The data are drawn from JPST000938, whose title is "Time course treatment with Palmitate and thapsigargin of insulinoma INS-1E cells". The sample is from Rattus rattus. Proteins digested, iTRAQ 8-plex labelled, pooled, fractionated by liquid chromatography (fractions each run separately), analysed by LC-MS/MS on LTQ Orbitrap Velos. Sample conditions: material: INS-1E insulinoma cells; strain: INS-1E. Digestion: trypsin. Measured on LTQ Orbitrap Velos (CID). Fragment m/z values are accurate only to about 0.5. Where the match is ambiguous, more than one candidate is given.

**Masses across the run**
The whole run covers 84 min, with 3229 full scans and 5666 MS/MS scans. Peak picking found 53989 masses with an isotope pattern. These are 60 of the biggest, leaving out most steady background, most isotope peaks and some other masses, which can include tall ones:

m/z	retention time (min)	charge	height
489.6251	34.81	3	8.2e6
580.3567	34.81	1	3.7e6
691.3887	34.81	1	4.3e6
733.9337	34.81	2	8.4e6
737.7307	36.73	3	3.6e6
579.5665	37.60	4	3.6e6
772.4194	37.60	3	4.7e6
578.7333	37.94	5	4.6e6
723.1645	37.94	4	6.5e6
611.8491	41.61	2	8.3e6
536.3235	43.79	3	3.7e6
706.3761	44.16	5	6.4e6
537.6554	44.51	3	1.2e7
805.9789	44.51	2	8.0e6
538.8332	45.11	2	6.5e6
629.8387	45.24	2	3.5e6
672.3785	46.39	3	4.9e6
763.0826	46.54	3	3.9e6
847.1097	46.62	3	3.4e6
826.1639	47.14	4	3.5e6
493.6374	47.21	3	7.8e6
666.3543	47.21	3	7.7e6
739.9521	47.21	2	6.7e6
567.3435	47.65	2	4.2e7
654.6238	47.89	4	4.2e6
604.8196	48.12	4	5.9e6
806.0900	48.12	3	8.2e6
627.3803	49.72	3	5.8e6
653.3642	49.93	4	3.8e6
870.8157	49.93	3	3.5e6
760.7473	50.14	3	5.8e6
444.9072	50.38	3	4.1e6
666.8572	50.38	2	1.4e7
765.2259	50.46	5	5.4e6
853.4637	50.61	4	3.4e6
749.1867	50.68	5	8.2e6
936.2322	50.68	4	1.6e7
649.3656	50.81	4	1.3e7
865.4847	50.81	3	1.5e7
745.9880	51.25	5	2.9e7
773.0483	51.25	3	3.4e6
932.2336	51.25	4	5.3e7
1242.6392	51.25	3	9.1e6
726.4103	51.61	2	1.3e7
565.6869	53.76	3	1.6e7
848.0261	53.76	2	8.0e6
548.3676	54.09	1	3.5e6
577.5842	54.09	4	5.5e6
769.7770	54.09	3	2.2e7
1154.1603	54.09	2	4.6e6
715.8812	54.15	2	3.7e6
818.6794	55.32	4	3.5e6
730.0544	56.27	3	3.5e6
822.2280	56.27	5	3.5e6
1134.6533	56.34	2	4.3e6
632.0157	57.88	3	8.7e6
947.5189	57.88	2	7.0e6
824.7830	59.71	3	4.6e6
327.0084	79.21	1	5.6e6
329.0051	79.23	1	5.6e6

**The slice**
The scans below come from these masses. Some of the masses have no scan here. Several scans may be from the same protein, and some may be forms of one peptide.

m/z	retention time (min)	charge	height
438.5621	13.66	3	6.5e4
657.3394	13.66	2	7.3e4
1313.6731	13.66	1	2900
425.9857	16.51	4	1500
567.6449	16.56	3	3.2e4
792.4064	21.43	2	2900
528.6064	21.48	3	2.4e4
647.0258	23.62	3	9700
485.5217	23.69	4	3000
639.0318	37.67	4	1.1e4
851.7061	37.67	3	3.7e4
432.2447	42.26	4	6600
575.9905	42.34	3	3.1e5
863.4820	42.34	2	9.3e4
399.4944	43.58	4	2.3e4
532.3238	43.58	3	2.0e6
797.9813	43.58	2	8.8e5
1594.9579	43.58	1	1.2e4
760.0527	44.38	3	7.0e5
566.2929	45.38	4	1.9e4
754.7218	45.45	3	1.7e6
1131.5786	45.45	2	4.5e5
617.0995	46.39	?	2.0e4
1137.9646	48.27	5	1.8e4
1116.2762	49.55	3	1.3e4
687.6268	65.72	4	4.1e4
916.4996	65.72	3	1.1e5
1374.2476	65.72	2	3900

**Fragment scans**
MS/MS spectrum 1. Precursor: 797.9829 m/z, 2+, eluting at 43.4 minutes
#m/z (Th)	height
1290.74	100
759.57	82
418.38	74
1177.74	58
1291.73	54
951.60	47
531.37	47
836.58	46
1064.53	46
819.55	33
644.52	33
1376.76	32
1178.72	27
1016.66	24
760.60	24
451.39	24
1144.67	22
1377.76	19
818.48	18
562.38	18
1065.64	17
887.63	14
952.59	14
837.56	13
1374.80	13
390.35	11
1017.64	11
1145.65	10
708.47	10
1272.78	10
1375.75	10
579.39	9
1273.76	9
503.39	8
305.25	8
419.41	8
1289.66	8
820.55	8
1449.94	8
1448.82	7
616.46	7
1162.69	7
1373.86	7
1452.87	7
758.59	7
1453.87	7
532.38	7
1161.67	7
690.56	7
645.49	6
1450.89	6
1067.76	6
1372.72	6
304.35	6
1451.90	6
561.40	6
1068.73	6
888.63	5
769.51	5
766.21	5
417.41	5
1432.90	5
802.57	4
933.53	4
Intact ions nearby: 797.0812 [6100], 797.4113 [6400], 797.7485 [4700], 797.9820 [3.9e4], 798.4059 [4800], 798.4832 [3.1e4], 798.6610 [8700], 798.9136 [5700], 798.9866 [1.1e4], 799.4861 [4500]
Explained peaks:
451.39,y1
579.39,y2
708.47,y3
836.58,y4
951.60,y5
1064.53,y6
1177.74,y7
418.38,b1
531.37,b2
644.52,b3
759.57,b4
887.63,b5
1016.66,b6
1144.67,b7
561.40,y2-H2O
562.38,y2-NH3
690.56,y3-H2O
818.48,y4-H2O
819.55,y4-NH3
933.53,y5-H2O
390.35,a1
503.39,a2
616.46,a3
419.41,b1 isotope
532.38,b2 isotope
645.49,b3 isotope
760.60,b4 isotope
820.55,y4-NH3 isotope
837.56,y4 isotope
888.63,b5 isotope
952.59,y5 isotope
1017.64,b6 isotope
1065.64,y6 isotope
1145.65,b7 isotope
1178.72,y7 isotope
Proposed sequence: [iTRAQ8plex]-LLLDQEQK[iTRAQ8plex], 99%
Protein: DnaJ homolog subfamily C member 8 (Dnajc8, Q642C0, Rattus norvegicus)

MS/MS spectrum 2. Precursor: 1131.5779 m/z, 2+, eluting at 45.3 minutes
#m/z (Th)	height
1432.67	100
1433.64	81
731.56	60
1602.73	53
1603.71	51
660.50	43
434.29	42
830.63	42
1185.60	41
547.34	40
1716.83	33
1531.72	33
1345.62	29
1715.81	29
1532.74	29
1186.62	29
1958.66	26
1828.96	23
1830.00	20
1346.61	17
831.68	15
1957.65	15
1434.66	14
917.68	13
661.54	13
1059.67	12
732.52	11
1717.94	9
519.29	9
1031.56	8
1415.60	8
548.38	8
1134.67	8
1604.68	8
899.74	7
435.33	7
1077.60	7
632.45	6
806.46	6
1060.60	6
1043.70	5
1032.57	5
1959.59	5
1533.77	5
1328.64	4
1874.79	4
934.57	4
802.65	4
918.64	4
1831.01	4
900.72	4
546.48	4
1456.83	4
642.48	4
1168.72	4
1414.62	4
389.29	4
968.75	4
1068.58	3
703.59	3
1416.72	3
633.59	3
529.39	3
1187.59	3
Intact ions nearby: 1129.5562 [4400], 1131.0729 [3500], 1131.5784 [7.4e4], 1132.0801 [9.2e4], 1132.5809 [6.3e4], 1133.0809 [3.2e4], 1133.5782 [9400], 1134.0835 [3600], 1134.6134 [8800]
Explained peaks:
389.29,y3
806.46,y6
934.57,y7
1031.56,y8
1185.60,y10
1345.62,y11
1432.67,y12
1531.72,y13
1602.73,y14
1715.81,y15
1828.96,y16
434.29,b1
547.34,b2
660.50,b3
731.56,b4
830.63,b5
917.68,b6
1077.60,b7
1134.67,b8
1456.83,b11
1168.72,y10-NH3
1414.62,y12-H2O
1415.60,y12-NH3
529.39,b2-H2O
642.48,b3-H2O
1059.67,b7-H2O
519.29,a2
632.45,a3
703.59,a4
802.65,a5
435.33,b1 isotope
548.38,b2 isotope
661.54,b3 isotope
732.52,b4 isotope
831.68,b5 isotope
918.64,b6 isotope
1032.57,y8 isotope
1186.62,y10 isotope
1346.61,y11 isotope
1416.72,y12-NH3 isotope
1433.64,y12 isotope
1532.74,y13 isotope
1603.71,y14 isotope
1716.83,y15 isotope
1830.00,y16 isotope
Proposed sequence: [iTRAQ8plex]-EIIAVSC[Carbamidomethyl]GPPQC[Carbamidomethyl]QETIR, 99%
Protein: Electron transfer flavoprotein subunit beta (Etfb, Q68FU3, Rattus norvegicus)

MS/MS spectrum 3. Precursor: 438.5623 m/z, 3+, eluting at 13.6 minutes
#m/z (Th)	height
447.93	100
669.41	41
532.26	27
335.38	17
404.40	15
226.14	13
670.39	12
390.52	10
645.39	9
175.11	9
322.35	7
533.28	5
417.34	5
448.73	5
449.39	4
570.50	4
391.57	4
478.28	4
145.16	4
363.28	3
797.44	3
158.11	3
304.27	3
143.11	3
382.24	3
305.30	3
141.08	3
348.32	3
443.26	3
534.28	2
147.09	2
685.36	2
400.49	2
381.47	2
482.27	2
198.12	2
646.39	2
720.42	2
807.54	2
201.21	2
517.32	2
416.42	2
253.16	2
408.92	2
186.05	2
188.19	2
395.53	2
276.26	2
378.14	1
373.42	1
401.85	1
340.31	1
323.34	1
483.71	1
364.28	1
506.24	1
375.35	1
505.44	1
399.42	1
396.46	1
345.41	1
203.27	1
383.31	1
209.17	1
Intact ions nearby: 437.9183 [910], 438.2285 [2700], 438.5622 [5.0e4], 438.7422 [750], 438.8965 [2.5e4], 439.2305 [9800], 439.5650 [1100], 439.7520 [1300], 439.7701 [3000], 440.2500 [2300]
Explained peaks:
175.11,y1
304.27,y2
417.34,y3
532.26,y4
669.41,y5
335.38,y5++
797.44,y6
447.93,y7++
645.39,b3
449.39,b5++
570.50,b7++
158.11,y1-NH3
390.52,y6-H2O++
533.28,y4 isotope
646.39,b3 isotope
670.39,y5 isotope
Proposed sequence: [iTRAQ8plex]-DPQHDLER, 99%
Protein: Cytochrome b-c1 complex subunit Rieske, mitochondrial (Uqcrfs1, P20788, Rattus norvegicus)

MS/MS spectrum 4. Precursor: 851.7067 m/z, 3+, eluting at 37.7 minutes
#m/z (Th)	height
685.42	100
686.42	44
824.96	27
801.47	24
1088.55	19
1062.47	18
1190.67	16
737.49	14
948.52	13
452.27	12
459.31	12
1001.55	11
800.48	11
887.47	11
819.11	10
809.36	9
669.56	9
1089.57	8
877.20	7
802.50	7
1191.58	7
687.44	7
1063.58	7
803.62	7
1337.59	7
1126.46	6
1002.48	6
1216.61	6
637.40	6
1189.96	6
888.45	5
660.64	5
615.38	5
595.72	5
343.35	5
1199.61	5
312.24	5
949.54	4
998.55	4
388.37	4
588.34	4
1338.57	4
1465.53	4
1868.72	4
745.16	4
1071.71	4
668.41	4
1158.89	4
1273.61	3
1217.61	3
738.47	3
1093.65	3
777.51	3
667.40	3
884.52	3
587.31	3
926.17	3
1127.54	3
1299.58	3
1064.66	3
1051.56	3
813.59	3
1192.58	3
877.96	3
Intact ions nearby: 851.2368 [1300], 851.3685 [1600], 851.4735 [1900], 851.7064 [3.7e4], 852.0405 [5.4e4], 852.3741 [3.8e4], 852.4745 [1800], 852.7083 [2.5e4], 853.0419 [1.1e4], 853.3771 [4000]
Explained peaks:
312.24,y2
459.31,y3
588.34,y4
685.42,y5
343.35,y5++
800.48,y6
887.47,y7
1001.55,y8
1088.55,y9
1216.61,y10
1051.56,y17++
452.27,b1
615.38,b2
801.47,b4
948.52,b5
1062.47,b6
1190.67,b7
1337.59,b8
669.56,b8++
1868.72,b13
667.40,y5-H2O
1199.61,y10-NH3
737.49,y12-H2O++
824.96,b11-H2O++
587.31,a2
802.50,b4 isotope
888.45,y7 isotope
949.54,b5 isotope
1002.48,y8 isotope
1063.58,b6 isotope
1089.57,y9 isotope
1191.58,b7 isotope
1217.61,y10 isotope
1338.57,b8 isotope
Proposed sequence: [iTRAQ8plex]-M[Oxidation]YADFNQM[Oxidation]QSNSDPEFHR, 99%
Protein: BCLAF1 and THRAP3 family member 3 (Bclaf3, B2GUW9, Rattus norvegicus)

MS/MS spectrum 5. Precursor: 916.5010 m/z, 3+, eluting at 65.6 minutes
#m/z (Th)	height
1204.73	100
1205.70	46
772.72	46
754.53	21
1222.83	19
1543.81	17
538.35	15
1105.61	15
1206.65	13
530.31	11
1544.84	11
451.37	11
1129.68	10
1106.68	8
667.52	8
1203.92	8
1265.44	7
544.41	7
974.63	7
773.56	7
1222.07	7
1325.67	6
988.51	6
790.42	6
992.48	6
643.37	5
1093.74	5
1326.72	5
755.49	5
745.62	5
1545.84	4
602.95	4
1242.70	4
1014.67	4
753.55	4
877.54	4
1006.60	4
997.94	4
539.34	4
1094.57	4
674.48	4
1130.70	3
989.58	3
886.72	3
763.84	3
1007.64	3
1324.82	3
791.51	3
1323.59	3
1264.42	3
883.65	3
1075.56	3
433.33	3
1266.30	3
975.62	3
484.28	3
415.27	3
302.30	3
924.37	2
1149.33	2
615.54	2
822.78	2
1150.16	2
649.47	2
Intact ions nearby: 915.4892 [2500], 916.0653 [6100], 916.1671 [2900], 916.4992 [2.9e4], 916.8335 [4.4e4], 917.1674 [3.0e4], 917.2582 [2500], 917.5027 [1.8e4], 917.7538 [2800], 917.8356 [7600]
Explained peaks:
451.37,y1
538.35,y2
667.52,y3
754.53,y4
1014.67,y6
1129.68,y7
1242.70,y8
1543.81,y11
772.72,y11++
674.48,b3
745.62,b4
992.48,b6
1105.61,b7
1204.73,b8
753.55,b11++
649.47,y3-H2O
974.63,b6-H2O
877.54,a5
539.34,y2 isotope
755.49,y4 isotope
1106.68,b7 isotope
1130.70,y7 isotope
1205.70,b8 isotope
1544.84,y11 isotope
Proposed sequence: [iTRAQ8plex]-QLQAC[Carbamidomethyl]SLVPGFIDIFSESK[iTRAQ8plex], 99%
Protein: Zinc finger ZZ-type and EF-hand domain containing 1 (Zzef1, D3ZG78, Rattus norvegicus)

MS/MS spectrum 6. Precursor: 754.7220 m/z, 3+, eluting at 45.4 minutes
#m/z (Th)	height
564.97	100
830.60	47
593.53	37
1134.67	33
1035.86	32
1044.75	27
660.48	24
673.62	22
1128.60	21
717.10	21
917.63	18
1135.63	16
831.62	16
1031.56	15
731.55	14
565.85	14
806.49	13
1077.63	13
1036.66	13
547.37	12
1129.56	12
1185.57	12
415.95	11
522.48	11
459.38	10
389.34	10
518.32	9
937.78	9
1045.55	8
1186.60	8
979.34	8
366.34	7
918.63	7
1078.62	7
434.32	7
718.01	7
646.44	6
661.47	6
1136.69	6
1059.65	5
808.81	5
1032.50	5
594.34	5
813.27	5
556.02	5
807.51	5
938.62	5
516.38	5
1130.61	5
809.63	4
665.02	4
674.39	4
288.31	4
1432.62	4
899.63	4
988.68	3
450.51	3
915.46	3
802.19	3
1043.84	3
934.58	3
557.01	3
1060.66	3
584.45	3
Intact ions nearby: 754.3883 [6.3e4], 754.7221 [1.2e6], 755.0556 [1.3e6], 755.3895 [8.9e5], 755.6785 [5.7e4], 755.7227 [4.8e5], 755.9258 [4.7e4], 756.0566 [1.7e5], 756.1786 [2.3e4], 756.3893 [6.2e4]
Same neutral mass as scan 2, at another charge and at about the same time. Shared peaks include that scan's b7, b8, y3, y6, y7, y8, y10 and y12.
Explained peaks:
288.31,y2
389.34,y3
518.32,y4
646.44,y5
806.49,y6
934.58,y7
1031.56,y8
516.38,y8++
1128.60,y9
564.97,y9++
1185.57,y10
593.53,y10++
673.62,y11++
1432.62,y12
717.10,y12++
802.19,y14++
434.32,b1
547.37,b2
660.48,b3
731.55,b4
830.60,b5
415.95,b5++
917.63,b6
459.38,b6++
1077.63,b7
1134.67,b8
937.78,b14++
1044.75,b16++
584.45,y10-H2O++
899.63,b6-H2O
1059.65,b7-H2O
1035.86,b16-H2O++
661.47,b3 isotope
807.51,y6 isotope
831.62,b5 isotope
918.63,b6 isotope
1032.50,y8 isotope
1060.66,b7-H2O isotope
1078.62,b7 isotope
1129.56,y9 isotope
1135.63,b8 isotope
1186.60,y10 isotope
Proposed sequence: [iTRAQ8plex]-EIIAVSC[Carbamidomethyl]GPPQC[Carbamidomethyl]QETIR, 99%
Protein: Electron transfer flavoprotein subunit beta (Etfb, Q68FU3, Rattus norvegicus)

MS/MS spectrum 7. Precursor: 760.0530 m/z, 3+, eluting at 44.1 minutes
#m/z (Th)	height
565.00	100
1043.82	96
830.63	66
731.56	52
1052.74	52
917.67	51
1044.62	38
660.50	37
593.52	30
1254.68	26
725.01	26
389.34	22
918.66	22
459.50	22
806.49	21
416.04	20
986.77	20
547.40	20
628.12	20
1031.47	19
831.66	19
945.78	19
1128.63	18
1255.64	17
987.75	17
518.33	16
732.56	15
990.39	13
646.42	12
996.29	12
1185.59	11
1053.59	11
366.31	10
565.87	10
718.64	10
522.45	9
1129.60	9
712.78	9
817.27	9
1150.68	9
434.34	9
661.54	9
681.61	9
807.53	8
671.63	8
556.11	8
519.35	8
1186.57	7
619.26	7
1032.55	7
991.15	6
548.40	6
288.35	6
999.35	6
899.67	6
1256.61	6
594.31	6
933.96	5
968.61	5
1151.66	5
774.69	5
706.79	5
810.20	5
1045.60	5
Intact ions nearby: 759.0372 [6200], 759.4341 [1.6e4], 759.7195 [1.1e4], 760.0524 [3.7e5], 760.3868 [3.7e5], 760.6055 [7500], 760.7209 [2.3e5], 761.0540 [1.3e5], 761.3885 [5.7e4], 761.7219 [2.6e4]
Explained peaks: none made
Proposed sequence: no confident match

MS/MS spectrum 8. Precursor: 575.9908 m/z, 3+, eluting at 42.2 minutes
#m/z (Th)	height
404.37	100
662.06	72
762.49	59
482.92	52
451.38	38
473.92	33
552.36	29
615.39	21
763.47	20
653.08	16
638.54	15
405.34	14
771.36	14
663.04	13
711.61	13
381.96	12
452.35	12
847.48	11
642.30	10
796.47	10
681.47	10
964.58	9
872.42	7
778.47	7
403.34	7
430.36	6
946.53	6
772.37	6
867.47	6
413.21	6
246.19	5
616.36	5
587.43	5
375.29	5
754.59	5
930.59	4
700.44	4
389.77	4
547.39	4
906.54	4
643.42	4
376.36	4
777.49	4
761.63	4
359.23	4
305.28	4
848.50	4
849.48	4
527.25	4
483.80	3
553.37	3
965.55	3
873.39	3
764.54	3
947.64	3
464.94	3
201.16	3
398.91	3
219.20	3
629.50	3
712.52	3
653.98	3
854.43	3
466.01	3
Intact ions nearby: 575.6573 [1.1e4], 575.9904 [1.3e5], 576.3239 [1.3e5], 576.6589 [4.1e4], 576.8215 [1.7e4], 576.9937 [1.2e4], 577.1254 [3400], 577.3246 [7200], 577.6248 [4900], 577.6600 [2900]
Explained peaks:
451.38,y1
552.36,y2
681.47,y3
796.47,y4
867.47,y5
964.58,y6
482.92,y6++
662.06,y9++
404.37,b1
615.39,b3
762.49,b4
381.96,b4++
430.36,b5++
930.59,b6
638.54,b9++
778.47,y4-H2O
946.53,y6-H2O
473.92,y6-H2O++
653.08,y9-H2O++
587.43,a3
405.34,b1 isotope
452.35,y1 isotope
553.37,y2 isotope
616.36,b3 isotope
763.47,b4 isotope
947.64,y6-H2O isotope
965.55,y6 isotope
Proposed sequence: [iTRAQ8plex]-VPNFPADETK[iTRAQ8plex], 99%
Protein: Glutamine--tRNA ligase (Qars1, Q66H61, Rattus norvegicus)

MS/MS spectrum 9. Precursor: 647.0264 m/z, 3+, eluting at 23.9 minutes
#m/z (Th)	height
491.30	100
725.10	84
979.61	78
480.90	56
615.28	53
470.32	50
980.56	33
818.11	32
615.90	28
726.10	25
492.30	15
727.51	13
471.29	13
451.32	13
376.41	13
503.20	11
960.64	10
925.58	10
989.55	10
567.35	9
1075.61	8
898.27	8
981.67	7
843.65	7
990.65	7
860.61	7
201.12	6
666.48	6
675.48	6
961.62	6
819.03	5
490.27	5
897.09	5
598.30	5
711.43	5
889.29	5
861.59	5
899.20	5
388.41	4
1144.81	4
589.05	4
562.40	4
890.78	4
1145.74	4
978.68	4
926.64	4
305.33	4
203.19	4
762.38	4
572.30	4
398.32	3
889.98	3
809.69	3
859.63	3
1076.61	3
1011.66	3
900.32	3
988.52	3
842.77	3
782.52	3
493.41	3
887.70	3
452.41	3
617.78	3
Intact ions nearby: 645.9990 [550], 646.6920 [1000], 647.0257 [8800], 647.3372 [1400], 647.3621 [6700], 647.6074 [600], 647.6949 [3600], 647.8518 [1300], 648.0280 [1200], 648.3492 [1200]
Explained peaks:
451.32,y1
666.48,y3
398.32,y4++
979.61,y6
490.27,y6++
675.48,y9++
725.10,y10++
782.52,y11++
376.41,b1
491.30,b2
960.64,b6
480.90,b6++
1144.81,b8
452.41,y1 isotope
492.30,b2 isotope
980.56,y6 isotope
1145.74,b8 isotope
Proposed sequence: [iTRAQ8plex]-ADVRVDPSESQK[iTRAQ8plex], 99%
Protein: Ectonucleotide pyrophosphatase/phosphodiesterase family member 3 (Enpp3, P97675, Rattus norvegicus)

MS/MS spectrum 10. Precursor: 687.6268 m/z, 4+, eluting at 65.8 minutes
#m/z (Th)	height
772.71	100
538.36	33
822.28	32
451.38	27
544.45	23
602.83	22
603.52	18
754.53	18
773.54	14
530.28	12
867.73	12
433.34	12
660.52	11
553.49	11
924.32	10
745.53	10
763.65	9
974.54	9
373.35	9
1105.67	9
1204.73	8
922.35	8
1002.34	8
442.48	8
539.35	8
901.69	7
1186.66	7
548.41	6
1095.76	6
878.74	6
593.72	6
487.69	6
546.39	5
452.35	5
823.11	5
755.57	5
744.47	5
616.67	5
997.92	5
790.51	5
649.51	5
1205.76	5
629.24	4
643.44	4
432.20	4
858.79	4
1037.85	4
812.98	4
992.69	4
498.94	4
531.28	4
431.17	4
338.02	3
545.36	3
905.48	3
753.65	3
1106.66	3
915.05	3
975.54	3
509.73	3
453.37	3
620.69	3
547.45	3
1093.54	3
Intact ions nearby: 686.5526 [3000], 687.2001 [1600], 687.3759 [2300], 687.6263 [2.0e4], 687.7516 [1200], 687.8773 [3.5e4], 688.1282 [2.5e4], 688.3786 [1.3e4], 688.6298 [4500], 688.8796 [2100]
Same neutral mass as scan 5, in a different charge state and at about the same time. The peaks in common include that scan's b6, b7, b8, b11++, y1, y2, y4 and y11++.
Explained peaks:
451.38,y1
538.36,y2
754.53,y4
901.69,y5
772.71,y11++
822.28,y12++
878.74,y13++
922.35,y14++
1002.34,y15++
1037.85,y16++
433.34,b1
546.39,b2
745.53,b4
373.35,b4++
905.48,b5
992.69,b6
1105.67,b7
553.49,b7++
1204.73,b8
753.65,b11++
867.73,b13++
924.32,b14++
649.51,y3-H2O
763.65,y11-H2O++
974.54,b6-H2O
744.47,b11-H2O++
452.35,y1 isotope
539.35,y2 isotope
755.57,y4 isotope
1106.66,b7 isotope
1205.76,b8 isotope
Proposed sequence: [iTRAQ8plex]-QLQAC[Carbamidomethyl]SLVPGFIDIFSESK[iTRAQ8plex], 99%
Protein: Zinc finger ZZ-type and EF-hand domain containing 1 (Zzef1, D3ZG78, Rattus norvegicus)

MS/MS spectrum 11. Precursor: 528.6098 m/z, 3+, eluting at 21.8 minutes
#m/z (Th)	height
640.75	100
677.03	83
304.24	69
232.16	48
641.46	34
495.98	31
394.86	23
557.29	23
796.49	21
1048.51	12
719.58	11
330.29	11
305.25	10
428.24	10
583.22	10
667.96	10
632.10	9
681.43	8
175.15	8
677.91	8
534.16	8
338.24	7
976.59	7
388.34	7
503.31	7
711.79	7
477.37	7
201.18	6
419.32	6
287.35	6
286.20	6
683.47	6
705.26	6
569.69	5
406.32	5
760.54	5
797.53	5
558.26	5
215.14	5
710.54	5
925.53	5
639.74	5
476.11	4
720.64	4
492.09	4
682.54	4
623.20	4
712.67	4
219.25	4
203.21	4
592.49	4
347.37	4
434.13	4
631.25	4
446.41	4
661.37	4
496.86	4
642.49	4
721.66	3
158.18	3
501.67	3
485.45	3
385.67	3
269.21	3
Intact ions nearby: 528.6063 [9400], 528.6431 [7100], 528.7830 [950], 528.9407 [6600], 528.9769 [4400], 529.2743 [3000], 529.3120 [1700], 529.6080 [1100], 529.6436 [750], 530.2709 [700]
Explained peaks:
175.15,y1
232.16,y2
446.41,y4
330.29,y6++
394.86,y7++
406.32,b1
681.43,b3
796.49,b4
925.53,b5
677.03,b9++
428.24,y4-H2O
667.96,b9-H2O++
682.54,b3 isotope
797.53,b4 isotope
Proposed sequence: [iTRAQ8plex]-TQFDEGRVDGR, 90%
Protein: PPFIA binding protein 1 (Ppfibp1, A0A8I6ATF2, Rattus norvegicus)

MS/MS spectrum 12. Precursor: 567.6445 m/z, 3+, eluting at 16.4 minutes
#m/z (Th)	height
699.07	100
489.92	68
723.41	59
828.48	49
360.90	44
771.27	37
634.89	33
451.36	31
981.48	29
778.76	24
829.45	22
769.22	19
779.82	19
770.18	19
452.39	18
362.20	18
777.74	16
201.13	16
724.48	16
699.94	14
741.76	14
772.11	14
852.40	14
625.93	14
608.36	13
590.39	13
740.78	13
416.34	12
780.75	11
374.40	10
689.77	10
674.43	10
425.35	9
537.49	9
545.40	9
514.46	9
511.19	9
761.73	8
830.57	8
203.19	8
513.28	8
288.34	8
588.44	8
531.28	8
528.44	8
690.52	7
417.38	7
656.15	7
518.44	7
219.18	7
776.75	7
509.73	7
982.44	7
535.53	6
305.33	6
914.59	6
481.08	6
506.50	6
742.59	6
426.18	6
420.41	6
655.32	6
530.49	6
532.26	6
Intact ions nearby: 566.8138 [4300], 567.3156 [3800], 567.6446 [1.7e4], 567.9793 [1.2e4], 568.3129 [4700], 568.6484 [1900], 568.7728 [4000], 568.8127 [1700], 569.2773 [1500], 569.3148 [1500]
Explained peaks:
451.36,y1
360.90,y3++
425.35,y4++
489.92,y5++
655.32,y8++
608.36,b3
723.41,b4
362.20,b4++
852.40,b5
981.48,b6
625.93,b8++
416.34,y4-H2O++
590.39,b3-H2O or y2-NH3
724.48,b4 isotope
982.44,b6 isotope
Proposed sequence: [iTRAQ8plex]-SSEDEELRK[iTRAQ8plex], 98%
Protein: Serine/threonine-protein phosphatase 1 regulatory subunit 10 (Ppp1r10, O55000, Rattus norvegicus)

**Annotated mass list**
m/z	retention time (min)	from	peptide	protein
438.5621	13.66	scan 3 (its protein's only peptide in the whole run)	[iTRAQ8plex]-DPQHDLER	Uqcrfs1 (rests on one peptide)
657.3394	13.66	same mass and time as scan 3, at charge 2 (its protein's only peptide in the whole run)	[iTRAQ8plex]-DPQHDLER	Uqcrfs1 (rests on one peptide)
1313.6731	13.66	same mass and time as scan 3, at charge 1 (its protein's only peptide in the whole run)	[iTRAQ8plex]-DPQHDLER	Uqcrfs1 (rests on one peptide)
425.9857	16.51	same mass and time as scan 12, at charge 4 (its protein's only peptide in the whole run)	[iTRAQ8plex]-SSEDEELRK[iTRAQ8plex]	Ppp1r10 (rests on one peptide)
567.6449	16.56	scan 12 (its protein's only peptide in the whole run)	[iTRAQ8plex]-SSEDEELRK[iTRAQ8plex]	Ppp1r10 (rests on one peptide)
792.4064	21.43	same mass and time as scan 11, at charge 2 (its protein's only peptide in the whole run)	[iTRAQ8plex]-TQFDEGRVDGR	Ppfibp1 (rests on one peptide)
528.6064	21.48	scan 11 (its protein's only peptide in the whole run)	[iTRAQ8plex]-TQFDEGRVDGR	Ppfibp1 (rests on one peptide)
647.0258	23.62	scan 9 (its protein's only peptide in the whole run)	[iTRAQ8plex]-ADVRVDPSESQK[iTRAQ8plex]	Enpp3 (rests on one peptide)
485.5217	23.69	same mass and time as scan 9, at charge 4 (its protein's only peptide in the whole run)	[iTRAQ8plex]-ADVRVDPSESQK[iTRAQ8plex]	Enpp3 (rests on one peptide)
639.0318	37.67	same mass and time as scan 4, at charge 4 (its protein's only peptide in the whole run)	[iTRAQ8plex]-M[Oxidation]YADFNQM[Oxidation]QSNSDPEFHR	Bclaf3 (rests on one peptide)
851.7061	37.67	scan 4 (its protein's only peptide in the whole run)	[iTRAQ8plex]-M[Oxidation]YADFNQM[Oxidation]QSNSDPEFHR	Bclaf3 (rests on one peptide)
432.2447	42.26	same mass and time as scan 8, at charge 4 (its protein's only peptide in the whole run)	[iTRAQ8plex]-VPNFPADETK[iTRAQ8plex]	Qars1 (rests on one peptide)
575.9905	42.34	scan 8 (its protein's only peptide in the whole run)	[iTRAQ8plex]-VPNFPADETK[iTRAQ8plex]	Qars1 (rests on one peptide)
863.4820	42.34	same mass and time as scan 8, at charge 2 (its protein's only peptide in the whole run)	[iTRAQ8plex]-VPNFPADETK[iTRAQ8plex]	Qars1 (rests on one peptide)
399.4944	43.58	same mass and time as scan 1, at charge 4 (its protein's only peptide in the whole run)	[iTRAQ8plex]-LLLDQEQK[iTRAQ8plex]	Dnajc8 (rests on one peptide)
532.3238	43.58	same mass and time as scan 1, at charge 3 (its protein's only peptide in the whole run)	[iTRAQ8plex]-LLLDQEQK[iTRAQ8plex]	Dnajc8 (rests on one peptide)
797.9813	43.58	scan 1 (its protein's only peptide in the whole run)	[iTRAQ8plex]-LLLDQEQK[iTRAQ8plex]	Dnajc8 (rests on one peptide)
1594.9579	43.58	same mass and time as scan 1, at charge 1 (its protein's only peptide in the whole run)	[iTRAQ8plex]-LLLDQEQK[iTRAQ8plex]	Dnajc8 (rests on one peptide)
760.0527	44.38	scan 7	no label	-
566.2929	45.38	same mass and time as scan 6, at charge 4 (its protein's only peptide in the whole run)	[iTRAQ8plex]-EIIAVSC[Carbamidomethyl]GPPQC[Carbamidomethyl]QETIR	Etfb (rests on one peptide)
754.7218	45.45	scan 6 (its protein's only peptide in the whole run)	[iTRAQ8plex]-EIIAVSC[Carbamidomethyl]GPPQC[Carbamidomethyl]QETIR	Etfb (rests on one peptide)
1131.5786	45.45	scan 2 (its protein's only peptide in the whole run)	[iTRAQ8plex]-EIIAVSC[Carbamidomethyl]GPPQC[Carbamidomethyl]QETIR	Etfb (rests on one peptide)
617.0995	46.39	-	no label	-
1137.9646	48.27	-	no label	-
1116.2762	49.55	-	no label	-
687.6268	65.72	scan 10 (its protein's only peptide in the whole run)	[iTRAQ8plex]-QLQAC[Carbamidomethyl]SLVPGFIDIFSESK[iTRAQ8plex]	Zzef1 (rests on one peptide)
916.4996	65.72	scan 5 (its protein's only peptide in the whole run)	[iTRAQ8plex]-QLQAC[Carbamidomethyl]SLVPGFIDIFSESK[iTRAQ8plex]	Zzef1 (rests on one peptide)
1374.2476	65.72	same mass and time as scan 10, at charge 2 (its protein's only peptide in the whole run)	[iTRAQ8plex]-QLQAC[Carbamidomethyl]SLVPGFIDIFSESK[iTRAQ8plex]	Zzef1 (rests on one peptide)